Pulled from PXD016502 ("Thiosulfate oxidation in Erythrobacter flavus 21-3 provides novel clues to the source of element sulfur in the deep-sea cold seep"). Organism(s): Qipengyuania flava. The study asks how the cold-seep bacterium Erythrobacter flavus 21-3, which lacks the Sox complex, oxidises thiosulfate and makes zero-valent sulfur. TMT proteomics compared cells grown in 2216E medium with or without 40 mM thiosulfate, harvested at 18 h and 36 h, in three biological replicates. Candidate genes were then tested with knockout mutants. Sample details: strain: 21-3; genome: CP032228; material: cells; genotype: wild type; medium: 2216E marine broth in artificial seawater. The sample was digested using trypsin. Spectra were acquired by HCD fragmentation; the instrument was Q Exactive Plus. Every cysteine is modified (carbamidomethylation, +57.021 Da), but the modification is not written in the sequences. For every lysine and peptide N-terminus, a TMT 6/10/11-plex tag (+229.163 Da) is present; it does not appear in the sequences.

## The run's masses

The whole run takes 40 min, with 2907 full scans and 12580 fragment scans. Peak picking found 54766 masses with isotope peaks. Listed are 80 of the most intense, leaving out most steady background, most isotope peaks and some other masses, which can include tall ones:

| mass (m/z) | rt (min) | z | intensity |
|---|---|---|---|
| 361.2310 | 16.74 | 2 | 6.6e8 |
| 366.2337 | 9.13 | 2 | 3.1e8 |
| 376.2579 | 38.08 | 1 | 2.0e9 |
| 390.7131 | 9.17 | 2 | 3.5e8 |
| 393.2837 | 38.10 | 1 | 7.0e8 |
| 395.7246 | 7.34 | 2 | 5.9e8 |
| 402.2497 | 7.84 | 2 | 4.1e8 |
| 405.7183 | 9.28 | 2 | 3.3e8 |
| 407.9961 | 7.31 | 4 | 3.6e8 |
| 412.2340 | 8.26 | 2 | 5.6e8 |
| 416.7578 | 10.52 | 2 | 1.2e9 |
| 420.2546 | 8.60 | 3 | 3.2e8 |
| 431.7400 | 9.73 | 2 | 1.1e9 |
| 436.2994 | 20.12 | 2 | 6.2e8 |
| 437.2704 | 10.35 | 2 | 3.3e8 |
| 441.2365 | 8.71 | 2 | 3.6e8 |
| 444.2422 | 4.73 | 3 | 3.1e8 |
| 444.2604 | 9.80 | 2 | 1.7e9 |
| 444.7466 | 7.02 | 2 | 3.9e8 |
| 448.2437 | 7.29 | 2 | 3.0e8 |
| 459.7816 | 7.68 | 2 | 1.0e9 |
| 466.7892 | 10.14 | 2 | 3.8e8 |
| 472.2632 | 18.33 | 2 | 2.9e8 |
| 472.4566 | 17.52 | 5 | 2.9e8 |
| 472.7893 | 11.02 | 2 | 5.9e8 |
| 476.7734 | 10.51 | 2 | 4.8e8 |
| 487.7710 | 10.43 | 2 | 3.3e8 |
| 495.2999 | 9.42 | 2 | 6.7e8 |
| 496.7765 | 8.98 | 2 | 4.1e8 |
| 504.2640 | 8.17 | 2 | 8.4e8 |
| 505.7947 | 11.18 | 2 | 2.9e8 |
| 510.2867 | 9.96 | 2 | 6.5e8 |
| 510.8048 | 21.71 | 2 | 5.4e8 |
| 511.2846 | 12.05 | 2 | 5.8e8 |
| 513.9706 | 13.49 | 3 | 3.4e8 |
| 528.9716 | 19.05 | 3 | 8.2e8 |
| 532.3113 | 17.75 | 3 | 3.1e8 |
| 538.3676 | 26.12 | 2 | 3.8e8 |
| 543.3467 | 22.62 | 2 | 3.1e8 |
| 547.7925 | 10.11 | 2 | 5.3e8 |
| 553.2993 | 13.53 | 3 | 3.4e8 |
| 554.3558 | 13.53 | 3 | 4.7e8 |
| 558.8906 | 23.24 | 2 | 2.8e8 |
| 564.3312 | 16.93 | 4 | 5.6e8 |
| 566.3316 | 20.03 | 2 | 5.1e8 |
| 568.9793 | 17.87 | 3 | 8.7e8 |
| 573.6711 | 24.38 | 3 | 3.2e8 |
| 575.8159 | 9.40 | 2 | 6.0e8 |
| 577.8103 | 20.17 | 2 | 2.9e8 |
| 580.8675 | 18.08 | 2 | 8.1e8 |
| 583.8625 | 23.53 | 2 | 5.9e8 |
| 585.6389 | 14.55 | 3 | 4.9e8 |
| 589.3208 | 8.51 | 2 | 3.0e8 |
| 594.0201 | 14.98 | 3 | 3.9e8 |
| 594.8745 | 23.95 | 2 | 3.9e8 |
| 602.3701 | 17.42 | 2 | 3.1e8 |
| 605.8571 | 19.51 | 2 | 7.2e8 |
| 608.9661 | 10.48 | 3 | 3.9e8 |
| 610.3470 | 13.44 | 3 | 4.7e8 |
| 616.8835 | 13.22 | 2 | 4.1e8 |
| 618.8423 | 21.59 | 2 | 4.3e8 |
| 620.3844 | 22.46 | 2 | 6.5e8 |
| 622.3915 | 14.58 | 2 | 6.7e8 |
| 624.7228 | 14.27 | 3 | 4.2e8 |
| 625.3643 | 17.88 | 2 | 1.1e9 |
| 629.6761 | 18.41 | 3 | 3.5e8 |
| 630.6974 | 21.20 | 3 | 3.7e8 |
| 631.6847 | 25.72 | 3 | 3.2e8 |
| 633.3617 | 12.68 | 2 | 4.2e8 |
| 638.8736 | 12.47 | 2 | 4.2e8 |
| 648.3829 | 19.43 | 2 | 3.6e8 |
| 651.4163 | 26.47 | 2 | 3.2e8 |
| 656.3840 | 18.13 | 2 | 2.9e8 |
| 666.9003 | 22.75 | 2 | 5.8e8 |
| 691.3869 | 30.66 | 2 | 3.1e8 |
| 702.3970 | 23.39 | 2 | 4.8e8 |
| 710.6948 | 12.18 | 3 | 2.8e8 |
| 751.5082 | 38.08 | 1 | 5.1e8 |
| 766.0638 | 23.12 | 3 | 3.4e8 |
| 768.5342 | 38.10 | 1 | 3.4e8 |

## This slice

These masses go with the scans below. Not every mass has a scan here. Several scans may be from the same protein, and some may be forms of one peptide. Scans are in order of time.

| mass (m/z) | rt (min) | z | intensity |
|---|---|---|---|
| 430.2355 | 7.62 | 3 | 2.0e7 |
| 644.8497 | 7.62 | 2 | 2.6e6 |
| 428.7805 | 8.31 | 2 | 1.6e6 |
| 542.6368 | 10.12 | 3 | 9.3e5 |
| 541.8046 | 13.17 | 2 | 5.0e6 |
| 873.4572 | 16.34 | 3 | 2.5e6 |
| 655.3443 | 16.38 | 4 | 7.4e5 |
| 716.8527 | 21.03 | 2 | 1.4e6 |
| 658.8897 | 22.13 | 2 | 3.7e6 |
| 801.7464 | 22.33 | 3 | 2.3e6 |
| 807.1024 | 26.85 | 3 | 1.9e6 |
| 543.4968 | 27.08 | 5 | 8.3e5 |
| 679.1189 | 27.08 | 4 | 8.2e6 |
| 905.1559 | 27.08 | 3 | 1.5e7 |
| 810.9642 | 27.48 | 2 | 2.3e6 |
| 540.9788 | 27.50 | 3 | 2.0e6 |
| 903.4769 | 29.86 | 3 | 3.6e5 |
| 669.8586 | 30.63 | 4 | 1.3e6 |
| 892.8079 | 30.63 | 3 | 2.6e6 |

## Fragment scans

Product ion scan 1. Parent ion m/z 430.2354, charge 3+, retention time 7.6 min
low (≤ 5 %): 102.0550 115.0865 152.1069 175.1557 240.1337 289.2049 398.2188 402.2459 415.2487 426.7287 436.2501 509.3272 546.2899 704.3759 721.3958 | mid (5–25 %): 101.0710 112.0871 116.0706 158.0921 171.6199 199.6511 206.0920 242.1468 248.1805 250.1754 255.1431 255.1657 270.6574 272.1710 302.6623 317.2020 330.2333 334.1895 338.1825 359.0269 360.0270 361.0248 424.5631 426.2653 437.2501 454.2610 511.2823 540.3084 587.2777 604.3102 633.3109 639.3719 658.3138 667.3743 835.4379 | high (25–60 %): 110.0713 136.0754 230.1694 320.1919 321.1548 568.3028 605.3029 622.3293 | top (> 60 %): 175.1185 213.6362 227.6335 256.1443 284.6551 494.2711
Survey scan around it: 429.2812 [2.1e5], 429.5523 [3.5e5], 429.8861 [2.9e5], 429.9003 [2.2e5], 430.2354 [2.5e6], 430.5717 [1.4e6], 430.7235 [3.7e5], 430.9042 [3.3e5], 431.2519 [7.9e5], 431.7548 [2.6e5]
Fragment annotation: imm Q at 101.0710 | imm H at 110.0713 | imm R-NH3 at 112.0871 | imm Y at 136.0754 | y1-NH3 at 158.0921 | y1 at 175.1185 | b2++ at 227.6335 | cleaved tag at 230.1694 | b3++ at 256.1443 | b4++ at 284.6551 | a1 at 289.2049 | b1 at 317.2020 | y2-NH3 at 321.1548 | b5++ at 334.1895 | y2 at 338.1825 | b6++ at 398.2188 | precursor-NH3+++ at 424.5631 | a2 at 426.2653 | b7++ at 426.7287 | b2-H2O at 436.2501 | y3 at 437.2501 | b2 at 454.2610 | y4 at 494.2711 | b3 at 511.2823 | a4 at 540.3084 | b4 at 568.3028 | y5-NH3 at 605.3029 | y5 at 622.3293 | a5 at 639.3719 | b5 at 667.3743 | y6-NH3 at 704.3759 | y6 at 721.3958 | y8 at 835.4379
Suggested sequence: SHGGVQGVYR [0.99]

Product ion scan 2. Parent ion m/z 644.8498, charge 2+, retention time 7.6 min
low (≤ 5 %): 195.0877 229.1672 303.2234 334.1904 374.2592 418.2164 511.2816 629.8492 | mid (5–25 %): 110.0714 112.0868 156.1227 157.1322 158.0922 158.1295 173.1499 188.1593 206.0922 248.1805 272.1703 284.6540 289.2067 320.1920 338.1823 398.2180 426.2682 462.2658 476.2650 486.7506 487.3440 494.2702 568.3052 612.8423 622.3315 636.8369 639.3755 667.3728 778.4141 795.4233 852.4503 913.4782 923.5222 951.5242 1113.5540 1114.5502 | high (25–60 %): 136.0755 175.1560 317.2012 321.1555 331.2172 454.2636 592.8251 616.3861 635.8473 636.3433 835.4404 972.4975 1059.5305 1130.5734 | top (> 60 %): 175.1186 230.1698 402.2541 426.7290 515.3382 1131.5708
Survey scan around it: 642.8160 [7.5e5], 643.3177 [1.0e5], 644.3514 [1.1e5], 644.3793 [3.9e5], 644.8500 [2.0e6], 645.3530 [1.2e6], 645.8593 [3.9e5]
The same neutral mass as scan 1, in a different charge state and at about the same time. The peaks in common include scan 1's b5++, b6++, b7++, y1, y2, y4, y5 and y8.
Fragment annotation: imm H at 110.0714 | imm R-NH3 at 112.0868 | imm Y at 136.0755 | y1-NH3 at 158.0922 | y1 at 175.1186 | int. HG at 195.0877 | cleaved tag at 230.1698 | a1 at 289.2067 | b1 at 317.2012 | y2-NH3 at 321.1555 | b5++ at 334.1904 | y2 at 338.1823 | b6++ at 398.2180 | y8++ at 418.2164 | a2 at 426.2682 | b7++ at 426.7290 | b2 at 454.2636 | b8++ at 476.2650 | y9++ at 486.7506 | y4 at 494.2702 | b3 at 511.2816 | b4 at 568.3052 | y5 at 622.3315 | precursor-H2O++ at 635.8473 | precursor-NH3++ at 636.3433 | a5 at 639.3755 | b5 at 667.3728 | y7 at 778.4141 | b6 at 795.4233 | y8 at 835.4404 | b7 at 852.4503 | a8 at 923.5222 | b8 at 951.5242 | y9 at 972.4975
Suggested sequence: SHGGVQGVYR [0.99]

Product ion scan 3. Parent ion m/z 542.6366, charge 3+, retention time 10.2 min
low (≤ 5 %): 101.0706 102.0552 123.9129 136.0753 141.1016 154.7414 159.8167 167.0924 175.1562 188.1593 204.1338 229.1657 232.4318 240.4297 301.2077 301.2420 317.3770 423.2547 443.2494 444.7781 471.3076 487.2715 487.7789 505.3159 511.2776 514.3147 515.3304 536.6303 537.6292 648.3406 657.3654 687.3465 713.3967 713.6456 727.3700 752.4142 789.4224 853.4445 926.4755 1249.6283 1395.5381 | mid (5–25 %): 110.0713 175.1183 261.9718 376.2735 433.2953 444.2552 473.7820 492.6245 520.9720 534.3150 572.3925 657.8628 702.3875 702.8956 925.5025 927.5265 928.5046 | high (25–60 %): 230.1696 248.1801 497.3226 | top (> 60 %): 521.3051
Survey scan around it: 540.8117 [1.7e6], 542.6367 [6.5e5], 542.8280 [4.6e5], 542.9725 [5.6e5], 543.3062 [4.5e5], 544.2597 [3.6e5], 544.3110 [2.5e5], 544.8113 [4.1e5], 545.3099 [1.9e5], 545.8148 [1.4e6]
Fragment annotation: nothing assigned
Suggested sequence: none found

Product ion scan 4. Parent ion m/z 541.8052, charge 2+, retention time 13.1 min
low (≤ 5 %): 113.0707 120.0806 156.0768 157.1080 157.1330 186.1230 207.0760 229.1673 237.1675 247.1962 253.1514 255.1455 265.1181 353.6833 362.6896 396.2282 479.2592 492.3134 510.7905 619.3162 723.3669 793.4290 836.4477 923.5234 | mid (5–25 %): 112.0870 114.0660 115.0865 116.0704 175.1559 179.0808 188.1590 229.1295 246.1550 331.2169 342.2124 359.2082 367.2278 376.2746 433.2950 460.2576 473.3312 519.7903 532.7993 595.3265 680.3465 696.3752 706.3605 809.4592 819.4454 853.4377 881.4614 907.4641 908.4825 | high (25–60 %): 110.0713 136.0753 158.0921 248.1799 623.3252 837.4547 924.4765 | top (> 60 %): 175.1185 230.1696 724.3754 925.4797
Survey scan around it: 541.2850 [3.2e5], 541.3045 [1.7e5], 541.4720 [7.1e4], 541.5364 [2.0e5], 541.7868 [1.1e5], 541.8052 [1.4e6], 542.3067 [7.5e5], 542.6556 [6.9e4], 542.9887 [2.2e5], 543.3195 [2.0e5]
Fragment annotation: imm R-NH3 at 112.0870 | imm Y at 136.0753 | y1-H2O at 157.1080 | y1-NH3 at 158.0921 | y1 at 175.1185 | y2-NH3 at 229.1295 | cleaved tag at 230.1696 | y2 at 246.1550 | int. TY at 265.1181 | a1 at 331.2169 | y3-NH3 at 342.2124 | b1 at 359.2082 | b2 at 460.2576 | precursor-H2O++ at 532.7993 | a3 at 595.3265 | b3 at 623.3252 | a4 at 696.3752 | b4-H2O at 706.3605 | b4 at 724.3754 | a5 at 809.4592 | b5-H2O at 819.4454 | b5 at 837.4547 | b6 at 908.4825
Suggested sequence: ETYTLAR [0.99]

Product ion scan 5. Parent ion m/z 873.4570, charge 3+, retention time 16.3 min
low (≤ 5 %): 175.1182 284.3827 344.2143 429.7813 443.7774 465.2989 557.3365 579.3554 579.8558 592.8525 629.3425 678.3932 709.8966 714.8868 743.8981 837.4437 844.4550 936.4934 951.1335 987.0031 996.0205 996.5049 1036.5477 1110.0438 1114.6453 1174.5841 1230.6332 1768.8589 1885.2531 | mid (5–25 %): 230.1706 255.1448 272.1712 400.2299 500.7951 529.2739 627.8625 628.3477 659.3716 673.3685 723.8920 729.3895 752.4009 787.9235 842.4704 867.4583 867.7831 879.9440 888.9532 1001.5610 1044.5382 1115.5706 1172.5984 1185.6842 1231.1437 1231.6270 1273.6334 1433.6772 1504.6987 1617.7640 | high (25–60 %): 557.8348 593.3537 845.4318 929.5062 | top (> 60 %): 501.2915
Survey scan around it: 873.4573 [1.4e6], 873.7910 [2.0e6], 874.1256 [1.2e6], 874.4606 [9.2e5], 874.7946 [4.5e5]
Fragment annotation: y1 at 175.1182 | cleaved tag at 230.1706 | y2-NH3 at 255.1448 | y2 at 272.1712 | b1 at 344.2143 | y3 at 400.2299 | b4++ at 443.7774 | b5++ at 501.2915 | y4 at 529.2739 | b6++ at 557.8348 | b7++ at 593.3537 | y5 at 628.3477 | b8++ at 673.3685 | b9-H2O++ at 714.8868 | b9++ at 723.8920 | y6 at 729.3895 | b10-NH3++ at 743.8981 | b10++ at 752.4009 | b11++ at 787.9235 | y7 at 842.4704 | b12++ at 845.4318 | precursor-H2O+++ at 867.4583 | precursor-NH3+++ at 867.7831 | b13-H2O++ at 879.9440 | b13++ at 888.9532 | y8 at 929.5062 | b14-H2O++ at 936.4934 | b15-H2O++ at 987.0031 | b15++ at 996.0205 | b5 at 1001.5610 | b16-H2O++ at 1036.5477 | y9 at 1044.5382 | b6 at 1114.6453 | y10 at 1115.5706 | y11 at 1172.5984 | b7 at 1185.6842 | y12 at 1273.6334 | y13 at 1433.6772 | y14 at 1504.6987 | y15 at 1617.7640
Suggested sequence: NKGQDLACTGADSITVEQPR [0.99]

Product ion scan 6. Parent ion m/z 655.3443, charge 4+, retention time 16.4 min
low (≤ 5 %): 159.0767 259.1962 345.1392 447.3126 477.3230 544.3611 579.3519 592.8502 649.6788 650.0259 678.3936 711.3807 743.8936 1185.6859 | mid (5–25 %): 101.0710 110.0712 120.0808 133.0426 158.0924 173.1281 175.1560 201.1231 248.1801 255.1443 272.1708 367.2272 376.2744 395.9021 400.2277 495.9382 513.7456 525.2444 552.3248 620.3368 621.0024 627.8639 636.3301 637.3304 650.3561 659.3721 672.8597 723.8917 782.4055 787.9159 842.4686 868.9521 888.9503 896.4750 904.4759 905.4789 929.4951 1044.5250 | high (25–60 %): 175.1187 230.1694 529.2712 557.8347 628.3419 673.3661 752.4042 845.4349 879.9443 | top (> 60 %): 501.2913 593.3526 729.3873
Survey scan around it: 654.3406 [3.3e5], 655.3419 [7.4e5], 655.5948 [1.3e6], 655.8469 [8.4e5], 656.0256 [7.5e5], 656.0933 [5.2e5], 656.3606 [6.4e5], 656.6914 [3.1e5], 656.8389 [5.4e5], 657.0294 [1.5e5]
The same neutral mass as scan 5, at another charge and at about the same time. Recurring here: scan 5's y2, y3, y4, y5, y6, y7, y8 and y9.
Fragment annotation: imm Q at 101.0710 | imm C(cam) at 133.0426 | y1-NH3 at 158.0924 | int. TG at 159.0767 | int. SI-CO at 173.1281 | y1 at 175.1187 | int. SI at 201.1231 | cleaved tag at 230.1694 | y2-NH3 at 255.1443 | y2 at 272.1708 | int. TGAD at 345.1392 | y3 at 400.2277 | b5++ at 501.2913 | y4 at 529.2712 | b6++ at 557.8347 | b7++ at 593.3526 | y5 at 628.3419 | y12++ at 637.3304 | b8++ at 673.3661 | y6-H2O at 711.3807 | b9++ at 723.8917 | y6 at 729.3873 | b10-NH3++ at 743.8936 | b10++ at 752.4042 | b11++ at 787.9159 | y7 at 842.4686 | b12++ at 845.4349 | b13-H2O++ at 879.9443 | b13++ at 888.9503 | y8 at 929.4951 | y9 at 1044.5250 | b7 at 1185.6859
Suggested sequence: NKGQDLACTGADSITVEQPR [0.99]

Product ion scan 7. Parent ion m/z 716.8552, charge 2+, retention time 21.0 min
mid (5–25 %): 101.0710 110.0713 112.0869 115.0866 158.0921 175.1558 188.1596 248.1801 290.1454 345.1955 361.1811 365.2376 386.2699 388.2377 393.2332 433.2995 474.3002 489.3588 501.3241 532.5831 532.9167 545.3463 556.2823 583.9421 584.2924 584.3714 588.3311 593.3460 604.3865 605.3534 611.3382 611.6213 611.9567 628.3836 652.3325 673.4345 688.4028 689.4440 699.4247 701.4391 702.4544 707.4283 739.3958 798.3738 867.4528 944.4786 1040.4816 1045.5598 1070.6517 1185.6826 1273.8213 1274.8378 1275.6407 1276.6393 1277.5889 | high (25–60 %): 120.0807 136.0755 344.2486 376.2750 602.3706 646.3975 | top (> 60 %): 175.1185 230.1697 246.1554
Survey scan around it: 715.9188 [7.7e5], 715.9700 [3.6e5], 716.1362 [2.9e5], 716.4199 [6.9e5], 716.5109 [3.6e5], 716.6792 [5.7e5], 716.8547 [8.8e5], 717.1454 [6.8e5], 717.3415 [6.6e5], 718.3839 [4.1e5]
Fragment annotation: imm Q at 101.0710 | imm R-NH3 at 112.0869 | imm F at 120.0807 | imm Y at 136.0755 | y1-NH3 at 158.0921 | y1 at 175.1185 | cleaved tag at 230.1697 | y2 at 290.1454 | a1 at 365.2376 | b1 at 393.2332 | b3 at 611.3382 | b4 at 739.3958 | b5 at 867.4528 | y8 at 1040.4816
Suggested sequence: YFAQQFEDR [0.85]

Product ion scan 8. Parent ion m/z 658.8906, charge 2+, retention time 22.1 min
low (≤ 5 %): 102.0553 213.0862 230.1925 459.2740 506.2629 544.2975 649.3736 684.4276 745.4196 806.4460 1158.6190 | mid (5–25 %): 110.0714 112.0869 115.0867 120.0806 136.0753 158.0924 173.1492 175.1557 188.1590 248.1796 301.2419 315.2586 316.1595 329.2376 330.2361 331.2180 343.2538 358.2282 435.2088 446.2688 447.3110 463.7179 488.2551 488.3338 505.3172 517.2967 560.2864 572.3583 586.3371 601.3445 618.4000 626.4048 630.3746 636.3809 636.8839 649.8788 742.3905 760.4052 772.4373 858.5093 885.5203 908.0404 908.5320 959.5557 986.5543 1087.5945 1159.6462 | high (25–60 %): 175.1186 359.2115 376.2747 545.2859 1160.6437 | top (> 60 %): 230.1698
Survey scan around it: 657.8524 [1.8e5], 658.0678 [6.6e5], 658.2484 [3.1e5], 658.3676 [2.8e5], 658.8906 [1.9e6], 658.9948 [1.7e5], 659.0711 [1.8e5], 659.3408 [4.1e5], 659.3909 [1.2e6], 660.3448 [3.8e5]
Fragment annotation: imm E at 102.0553 | imm R-NH3 at 112.0869 | y1-NH3 at 158.0924 | y1 at 175.1186 | cleaved tag at 230.1698 | y3-NH3 at 316.1595 | a1 at 330.2361 | b1 at 358.2282 | b2 at 459.2740 | b3 at 572.3583 | precursor-H2O++ at 649.8788 | y7 at 745.4196 | b5 at 772.4373 | y8 at 858.5093 | b6 at 885.5203 | y9 at 959.5557
Suggested sequence: QTIAELVGTR [0.99]

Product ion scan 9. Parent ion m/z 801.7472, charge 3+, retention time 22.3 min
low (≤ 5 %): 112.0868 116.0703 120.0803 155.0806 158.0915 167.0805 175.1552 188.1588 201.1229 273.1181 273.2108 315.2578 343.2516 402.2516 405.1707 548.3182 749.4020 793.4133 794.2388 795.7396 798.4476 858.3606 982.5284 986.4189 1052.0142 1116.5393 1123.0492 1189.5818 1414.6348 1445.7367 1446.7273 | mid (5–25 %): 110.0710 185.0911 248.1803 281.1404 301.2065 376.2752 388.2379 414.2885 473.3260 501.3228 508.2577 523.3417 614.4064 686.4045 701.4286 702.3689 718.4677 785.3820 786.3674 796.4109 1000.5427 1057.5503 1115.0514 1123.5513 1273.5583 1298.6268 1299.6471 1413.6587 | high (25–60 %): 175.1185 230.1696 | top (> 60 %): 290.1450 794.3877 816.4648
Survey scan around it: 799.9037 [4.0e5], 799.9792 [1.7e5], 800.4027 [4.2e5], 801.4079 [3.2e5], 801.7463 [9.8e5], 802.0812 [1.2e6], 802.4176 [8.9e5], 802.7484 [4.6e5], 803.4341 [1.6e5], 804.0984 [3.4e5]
Fragment annotation: imm R-NH3 at 112.0868 | y1-NH3 at 158.0915 | int. PS-H2O at 167.0805 | y1 at 175.1185 | int. PS at 185.0911 | int. SL at 201.1229 | cleaved tag at 230.1696 | y2-NH3 at 273.1181 | a1 at 273.2108 | y4++ at 281.1404 | y2 at 290.1450 | b1 at 301.2065 | b2 at 388.2379 | y3 at 405.1707 | a3 at 473.3260 | b3 at 501.3228 | b4 at 614.4064 | y14-H2O++ at 785.3820 | y14++ at 794.3877 | precursor-H2O+++ at 795.7396 | b6-H2O at 798.4476 | b6 at 816.4648 | y7-NH3 at 858.3606 | b8-H2O at 982.5284 | y8-NH3 at 986.4189 | b8 at 1000.5427 | y19++ at 1052.0142 | b18++ at 1057.5503 | b19++ at 1115.0514 | y9 at 1116.5393
Suggested sequence: ASLLSDPSISSLQNAERDDR [0.99]

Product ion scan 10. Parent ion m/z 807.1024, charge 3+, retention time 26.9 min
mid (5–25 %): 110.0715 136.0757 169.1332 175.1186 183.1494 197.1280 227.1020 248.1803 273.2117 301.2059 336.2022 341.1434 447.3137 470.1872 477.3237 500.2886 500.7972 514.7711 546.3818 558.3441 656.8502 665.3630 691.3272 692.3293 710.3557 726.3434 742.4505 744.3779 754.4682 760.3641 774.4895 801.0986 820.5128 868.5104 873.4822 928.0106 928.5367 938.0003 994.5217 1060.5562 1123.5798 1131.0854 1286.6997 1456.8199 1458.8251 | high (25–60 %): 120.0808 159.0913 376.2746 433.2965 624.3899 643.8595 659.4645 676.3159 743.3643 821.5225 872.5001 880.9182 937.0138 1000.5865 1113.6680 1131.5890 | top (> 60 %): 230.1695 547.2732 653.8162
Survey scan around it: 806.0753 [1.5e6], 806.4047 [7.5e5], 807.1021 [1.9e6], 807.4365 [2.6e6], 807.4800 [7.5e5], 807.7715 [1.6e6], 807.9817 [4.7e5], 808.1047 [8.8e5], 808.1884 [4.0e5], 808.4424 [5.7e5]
Fragment annotation: imm Y at 136.0757 | int. PV-CO at 169.1332 | int. PV at 197.1280 | int. EP at 227.1020 | cleaved tag at 230.1695 | a1 at 273.2117 | b1 at 301.2059 | y1 at 376.2746 | y2 at 433.2965 | y7++ at 500.7972 | b7++ at 514.7711 | y3 at 546.3818 | b3 at 547.2732 | b9++ at 653.8162 | y4 at 659.4645 | b4 at 676.3159 | b10++ at 710.3557 | y5 at 774.4895 | precursor-H2O+++ at 801.0986 | y13++ at 872.5001 | b13++ at 880.9182 | y14-H2O++ at 928.0106 | y14++ at 937.0138 | y15++ at 994.5217 | y7 at 1000.5865 | y8 at 1113.6680
Suggested sequence: AMDEPVRYDLPEDLIGK [0.99]

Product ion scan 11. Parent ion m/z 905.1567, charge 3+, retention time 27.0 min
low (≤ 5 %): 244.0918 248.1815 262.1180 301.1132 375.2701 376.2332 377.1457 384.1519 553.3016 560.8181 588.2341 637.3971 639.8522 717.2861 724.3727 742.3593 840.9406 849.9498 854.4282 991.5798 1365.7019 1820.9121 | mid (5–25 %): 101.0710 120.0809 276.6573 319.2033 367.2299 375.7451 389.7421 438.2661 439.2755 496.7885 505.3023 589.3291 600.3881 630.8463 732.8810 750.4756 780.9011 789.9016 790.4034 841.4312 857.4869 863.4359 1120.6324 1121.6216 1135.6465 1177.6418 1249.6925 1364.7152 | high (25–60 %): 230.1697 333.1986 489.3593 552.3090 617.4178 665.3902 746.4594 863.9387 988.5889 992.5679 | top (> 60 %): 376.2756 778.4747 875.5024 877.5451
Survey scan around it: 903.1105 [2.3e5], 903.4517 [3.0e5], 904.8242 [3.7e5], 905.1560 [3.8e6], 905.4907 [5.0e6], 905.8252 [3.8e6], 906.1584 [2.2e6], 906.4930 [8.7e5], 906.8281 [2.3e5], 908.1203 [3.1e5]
Fragment annotation: imm Q at 101.0710 | imm F at 120.0809 | cleaved tag at 230.1697 | int. DQ at 244.0918 | int. NF at 262.1180 | b3++ at 276.6573 | int. DQG at 301.1132 | b4++ at 333.1986 | b1 at 367.2299 | y1 at 376.2756 | int. DNF at 377.1457 | b5++ at 389.7421 | b2 at 438.2661 | b6++ at 439.2755 | y2 at 489.3593 | b7++ at 496.7885 | b3 at 552.3090 | b8++ at 560.8181 | b9++ at 589.3291 | y3-NH3 at 600.3881 | y3 at 617.4178 | b10-H2O++ at 630.8463 | a4 at 637.3971 | b10++ at 639.8522 | b4 at 665.3902 | b12-NH3++ at 724.3727 | b12++ at 732.8810 | y4 at 746.4594 | a5 at 750.4756 | b5 at 778.4747 | b13-H2O++ at 780.9011 | b13++ at 789.9016 | b13++ isotope at 790.4034 | b14-H2O++ at 854.4282 | y5-H2O at 857.4869 | b14++ at 863.4359 | b14++ isotope at 863.9387 | y5 at 875.5024 | b6 at 877.5451 | y6 at 988.5889 | b7 at 992.5679 | b8 at 1120.6324 | y7 at 1135.6465 | b9 at 1177.6418 | y8 at 1249.6925 | y9 at 1364.7152
Suggested sequence: HANLLVDQGTADNFLEEQLK [0.99]

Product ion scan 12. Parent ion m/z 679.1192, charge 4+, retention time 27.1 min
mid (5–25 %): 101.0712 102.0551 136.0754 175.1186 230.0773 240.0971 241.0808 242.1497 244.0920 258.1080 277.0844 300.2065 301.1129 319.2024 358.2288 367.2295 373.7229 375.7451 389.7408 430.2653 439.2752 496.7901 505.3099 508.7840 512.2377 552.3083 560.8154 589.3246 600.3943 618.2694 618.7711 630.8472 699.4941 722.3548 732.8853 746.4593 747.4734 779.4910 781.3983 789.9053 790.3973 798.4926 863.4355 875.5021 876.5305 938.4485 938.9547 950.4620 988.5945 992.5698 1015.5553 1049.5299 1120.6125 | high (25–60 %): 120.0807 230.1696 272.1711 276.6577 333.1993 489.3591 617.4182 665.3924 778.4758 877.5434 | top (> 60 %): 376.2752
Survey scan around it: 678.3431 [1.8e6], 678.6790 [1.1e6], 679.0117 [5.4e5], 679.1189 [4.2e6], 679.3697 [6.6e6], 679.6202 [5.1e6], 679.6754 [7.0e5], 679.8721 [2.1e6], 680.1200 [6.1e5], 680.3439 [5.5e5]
The same neutral mass as scan 11, at another charge and at about the same time. Shared peaks include scan 11's b13++, b14++, y1, y2, y3, y4, y5 and y6.
Fragment annotation: imm Q at 101.0712 | imm E at 102.0551 | imm F at 120.0807 | int. DN at 230.0773 | cleaved tag at 230.1696 | int. EQ-H2O at 240.0971 | int. QL at 242.1497 | int. DQ at 244.0920 | int. EQ at 258.1080 | b3++ at 276.6577 | int. DQG at 301.1129 | b4++ at 333.1993 | b1 at 367.2295 | y1 at 376.2752 | b5++ at 389.7408 | b6++ at 439.2752 | y2 at 489.3591 | b7++ at 496.7901 | b3 at 552.3083 | b8++ at 560.8154 | b9++ at 589.3246 | y3-NH3 at 600.3943 | y3 at 617.4182 | b10-H2O++ at 630.8472 | b4 at 665.3924 | b12++ at 732.8853 | y4 at 746.4593 | b5 at 778.4758 | b13-NH3++ at 781.3983 | b13++ at 789.9053 | b14++ at 863.4355 | y5 at 875.5021 | b6 at 877.5434 | y6 at 988.5945 | b7 at 992.5698
Suggested sequence: HANLLVDQGTADNFLEEQLK [0.99]

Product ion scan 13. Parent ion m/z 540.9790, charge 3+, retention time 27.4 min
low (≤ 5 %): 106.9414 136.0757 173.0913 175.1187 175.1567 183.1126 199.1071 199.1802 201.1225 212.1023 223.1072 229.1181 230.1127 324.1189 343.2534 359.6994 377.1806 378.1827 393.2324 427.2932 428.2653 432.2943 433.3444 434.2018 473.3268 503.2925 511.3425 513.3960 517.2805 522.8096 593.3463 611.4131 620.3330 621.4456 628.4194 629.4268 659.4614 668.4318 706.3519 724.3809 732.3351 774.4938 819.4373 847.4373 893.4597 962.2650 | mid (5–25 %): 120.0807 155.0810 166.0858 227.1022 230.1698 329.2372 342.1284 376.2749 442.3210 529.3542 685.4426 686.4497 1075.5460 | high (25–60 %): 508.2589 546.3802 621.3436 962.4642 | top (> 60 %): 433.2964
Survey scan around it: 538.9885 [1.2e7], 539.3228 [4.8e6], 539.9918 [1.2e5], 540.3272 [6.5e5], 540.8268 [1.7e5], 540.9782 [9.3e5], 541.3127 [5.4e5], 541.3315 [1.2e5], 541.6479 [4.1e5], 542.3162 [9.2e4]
Relative to scan 10, the neutral mass is about 798.37 Da lighter. Shared peaks include scan 10's y1, y2, y3, y4 and y5.
Fragment annotation: imm Y at 136.0757 | int. PE-CO at 199.1071 | int. DL-CO at 201.1225 | int. PE at 227.1022 | int. DL at 229.1181 | cleaved tag at 230.1698 | int. PED-H2O at 324.1189 | int. PED at 342.1284 | y1 at 376.2749 | b1 at 393.2324 | y2 at 433.2964 | b2 at 508.2589 | y3-NH3 at 529.3542 | y3 at 546.3802 | a3 at 593.3463 | b3 at 621.3436 | y4 at 659.4614 | y5 at 774.4938 | a5 at 819.4373 | b5 at 847.4373 | b6 at 962.4642 | b7 at 1075.5460
Suggested sequence: YDLPEDLIGK [0.99]

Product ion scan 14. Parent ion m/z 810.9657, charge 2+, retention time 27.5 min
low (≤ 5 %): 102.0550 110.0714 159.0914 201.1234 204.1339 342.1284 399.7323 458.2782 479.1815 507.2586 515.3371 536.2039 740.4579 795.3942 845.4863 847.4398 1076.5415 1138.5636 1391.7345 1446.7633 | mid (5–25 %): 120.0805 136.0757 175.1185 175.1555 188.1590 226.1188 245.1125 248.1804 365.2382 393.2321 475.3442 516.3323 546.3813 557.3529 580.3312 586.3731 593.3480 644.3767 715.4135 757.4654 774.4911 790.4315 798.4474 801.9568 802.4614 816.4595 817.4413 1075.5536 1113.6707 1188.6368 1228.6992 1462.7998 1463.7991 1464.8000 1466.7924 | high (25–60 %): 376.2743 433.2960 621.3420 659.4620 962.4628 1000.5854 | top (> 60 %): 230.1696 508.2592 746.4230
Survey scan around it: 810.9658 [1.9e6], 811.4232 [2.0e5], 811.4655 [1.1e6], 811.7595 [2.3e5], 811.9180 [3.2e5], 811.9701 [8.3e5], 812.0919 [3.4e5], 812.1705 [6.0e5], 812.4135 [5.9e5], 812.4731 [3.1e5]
Same neutral mass as scan 13, in a different charge state and at about the same time. Shared peaks include that scan's b5, b6, b7, y1, y2, y3, y4 and y5.
Fragment annotation: imm E at 102.0550 | imm Y at 136.0757 | cleaved tag at 230.1696 | int. PED at 342.1284 | a1 at 365.2382 | y1 at 376.2743 | b1 at 393.2321 | y2 at 433.2960 | b2 at 508.2592 | y3 at 546.3813 | a3 at 593.3480 | b3 at 621.3420 | y4 at 659.4620 | y5-NH3 at 757.4654 | y5 at 774.4911 | precursor-H2O++ at 801.9568 | precursor-NH3++ at 802.4614 | b5 at 847.4398 | b6 at 962.4628 | y7 at 1000.5854 | b7 at 1075.5536 | y8 at 1113.6707 | b8 at 1188.6368 | y9 at 1228.6992
Suggested sequence: YDLPEDLIGK [0.99]

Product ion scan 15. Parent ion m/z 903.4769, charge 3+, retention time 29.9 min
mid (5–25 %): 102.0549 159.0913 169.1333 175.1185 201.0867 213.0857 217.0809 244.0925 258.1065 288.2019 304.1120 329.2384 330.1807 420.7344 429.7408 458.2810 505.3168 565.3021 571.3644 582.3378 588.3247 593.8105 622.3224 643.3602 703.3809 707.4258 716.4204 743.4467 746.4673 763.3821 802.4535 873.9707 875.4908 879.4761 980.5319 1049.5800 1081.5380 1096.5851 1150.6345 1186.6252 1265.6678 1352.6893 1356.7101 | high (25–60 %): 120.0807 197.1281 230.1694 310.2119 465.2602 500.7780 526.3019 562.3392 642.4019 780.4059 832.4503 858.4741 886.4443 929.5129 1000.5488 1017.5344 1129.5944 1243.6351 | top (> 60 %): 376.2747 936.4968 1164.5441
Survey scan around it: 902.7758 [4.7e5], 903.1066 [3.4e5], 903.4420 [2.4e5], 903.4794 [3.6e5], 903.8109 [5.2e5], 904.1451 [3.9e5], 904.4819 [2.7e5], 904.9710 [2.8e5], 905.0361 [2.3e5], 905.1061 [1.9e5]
Fragment annotation: imm E at 102.0549 | imm W at 159.0913 | int. AE at 201.0867 | int. TD at 217.0809 | cleaved tag at 230.1694 | int. EGG at 244.0925 | int. DAA at 258.1065 | int. SDT at 304.1120 | b1 at 329.2384 | y1 at 376.2747 | b2 at 458.2810 | y2 at 505.3168 | y3 at 562.3392 | b3 at 571.3644 | b4 at 642.4019 | b5 at 743.4467 | y4-NH3 at 763.3821 | y4 at 780.4059 | b6 at 858.4741 | y5 at 879.4761 | b7 at 929.5129 | y6 at 936.4968 | b8 at 1000.5488 | y7 at 1049.5800 | b9 at 1129.5944 | y8 at 1150.6345 | b11 at 1243.6351 | y10 at 1352.6893 | b12 at 1356.7101
Suggested sequence: VELATDAAEGGLSDTLGVW[+31.9898]GEK [0.90]

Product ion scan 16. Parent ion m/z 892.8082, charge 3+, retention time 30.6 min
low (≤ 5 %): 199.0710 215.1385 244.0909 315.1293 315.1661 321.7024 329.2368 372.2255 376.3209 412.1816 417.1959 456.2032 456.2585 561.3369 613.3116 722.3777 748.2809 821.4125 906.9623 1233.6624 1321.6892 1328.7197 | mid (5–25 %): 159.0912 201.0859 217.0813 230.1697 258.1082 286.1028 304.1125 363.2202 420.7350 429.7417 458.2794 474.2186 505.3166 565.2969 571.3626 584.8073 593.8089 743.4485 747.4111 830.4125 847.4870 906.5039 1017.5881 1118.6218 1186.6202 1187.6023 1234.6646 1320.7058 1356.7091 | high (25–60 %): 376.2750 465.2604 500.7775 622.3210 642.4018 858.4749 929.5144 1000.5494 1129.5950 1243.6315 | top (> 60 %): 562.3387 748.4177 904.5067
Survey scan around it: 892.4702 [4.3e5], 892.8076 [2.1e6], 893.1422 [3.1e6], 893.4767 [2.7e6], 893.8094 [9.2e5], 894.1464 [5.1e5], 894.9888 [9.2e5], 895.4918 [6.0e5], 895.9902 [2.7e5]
Compared with scan 15, the neutral mass is about 32.01 Da lighter. Recurring here: that scan's b7, b8, b9, b11, b12, y1, y2 and y3. Moved by the same mass: scan 15's y4 to 748.4177, y5 to 847.4870, y6 to 904.5067, y7 to 1017.5881, y10 to 1320.7058.
Fragment annotation: imm W at 159.0912 | int. TD-H2O at 199.0710 | int. AE at 201.0859 | int. TL at 215.1385 | int. TD at 217.0813 | cleaved tag at 230.1697 | int. EGG at 244.0909 | int. DAA at 258.1082 | int. SDT-H2O at 286.1028 | int. SDT at 304.1125 | int. AEGG at 315.1293 | int. GGLS at 315.1661 | b1 at 329.2368 | y1 at 376.2750 | int. LSDT at 417.1959 | int. LGVW at 456.2585 | b2 at 458.2794 | y2 at 505.3166 | y3 at 562.3387 | b3 at 571.3626 | b4 at 642.4018 | b5 at 743.4485 | y4 at 748.4177 | y5 at 847.4870 | b6 at 858.4749 | y6 at 904.5067 | b7 at 929.5144 | b8 at 1000.5494 | y7 at 1017.5881 | b9 at 1129.5950 | b10 at 1186.6202 | y9 at 1233.6624 | b11 at 1243.6315 | y10 at 1320.7058 | a12 at 1328.7197 | b12 at 1356.7091
Suggested sequence: VELATDAAEGGLSDTLGVWGEK [0.99]

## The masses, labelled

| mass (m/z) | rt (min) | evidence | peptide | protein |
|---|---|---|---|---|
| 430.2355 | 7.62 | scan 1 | SHGGVQGVYR | S-formylglutathione hydrolase (A0A3T1CLE6) |
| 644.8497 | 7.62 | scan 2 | SHGGVQGVYR | S-formylglutathione hydrolase (A0A3T1CLE6) |
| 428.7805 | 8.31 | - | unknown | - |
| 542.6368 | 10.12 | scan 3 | unknown | - |
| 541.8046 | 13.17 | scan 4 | ETYTLAR | HTH luxR-type domain-containing protein (A0A5P6NBE0) |
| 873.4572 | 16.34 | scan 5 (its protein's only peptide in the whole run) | NKGQDLACTGADSITVEQPR | Diacylglycerol kinase (A0A3T1CF47) (rests on one peptide) |
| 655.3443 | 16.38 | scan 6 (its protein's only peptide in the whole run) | NKGQDLACTGADSITVEQPR | Diacylglycerol kinase (A0A3T1CF47) (rests on one peptide) |
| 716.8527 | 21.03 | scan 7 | YFAQQFEDR | Flagellar motor switch protein FliN-like C-terminal domain-containing protein (A0A3T1CL20) |
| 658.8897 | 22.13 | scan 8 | QTIAELVGTR | Flagellar motor switch protein FliN-like C-terminal domain-containing protein (A0A3T1CL20) |
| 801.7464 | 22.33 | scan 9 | ASLLSDPSISSLQNAERDDR | HTH luxR-type domain-containing protein (A0A5P6NBE0) |
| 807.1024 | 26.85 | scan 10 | AMDEPVRYDLPEDLIGK | ialA |
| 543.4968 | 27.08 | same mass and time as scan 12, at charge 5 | HANLLVDQGTADNFLEEQLK | S-formylglutathione hydrolase (A0A3T1CLE6) |
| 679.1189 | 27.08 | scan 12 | HANLLVDQGTADNFLEEQLK | S-formylglutathione hydrolase (A0A3T1CLE6) |
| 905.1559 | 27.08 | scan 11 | HANLLVDQGTADNFLEEQLK | S-formylglutathione hydrolase (A0A3T1CLE6) |
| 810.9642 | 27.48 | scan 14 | YDLPEDLIGK | ialA |
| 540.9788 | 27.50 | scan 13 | YDLPEDLIGK | ialA |
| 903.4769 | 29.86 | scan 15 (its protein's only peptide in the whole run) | VELATDAAEGGLSDTLGVW[+31.9898]GEK | thioredoxin-dependent peroxiredoxin (A0A3T1CFB0) (rests on one peptide) |
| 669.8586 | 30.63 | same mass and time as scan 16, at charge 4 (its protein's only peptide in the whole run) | VELATDAAEGGLSDTLGVWGEK | thioredoxin-dependent peroxiredoxin (A0A3T1CFB0) (rests on one peptide) |
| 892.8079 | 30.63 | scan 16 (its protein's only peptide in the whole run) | VELATDAAEGGLSDTLGVWGEK | thioredoxin-dependent peroxiredoxin (A0A3T1CFB0) (rests on one peptide) |

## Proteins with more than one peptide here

- Scans 1, 2, 11 and 12: 2 peptides of S-formylglutathione hydrolase (EKJ_26920, A0A3T1CLE6, Qipengyuania flava). These scans cover residues 13-22 and 215-234 of its 281 residues.
- Scans 4 and 9: 2 peptides of HTH luxR-type domain-containing protein (D0Y83_08530, A0A5P6NBE0, Qipengyuania flava). These scans cover residues 217-236 and 630-636 of its 815 residues.
- Scans 7 and 8: 2 peptides of Flagellar motor switch protein FliN-like C-terminal domain-containing protein (D0Y83_14860, A0A3T1CL20, Qipengyuania flava). These scans cover residues 131-139 and 199-208 of its 298 residues.
- Scans 10, 13 and 14: 2 peptides of RNA pyrophosphohydrolase (ialA, A0A222EUH7, Qipengyuania flava). These scans cover residues 73-89 of its 158 residues.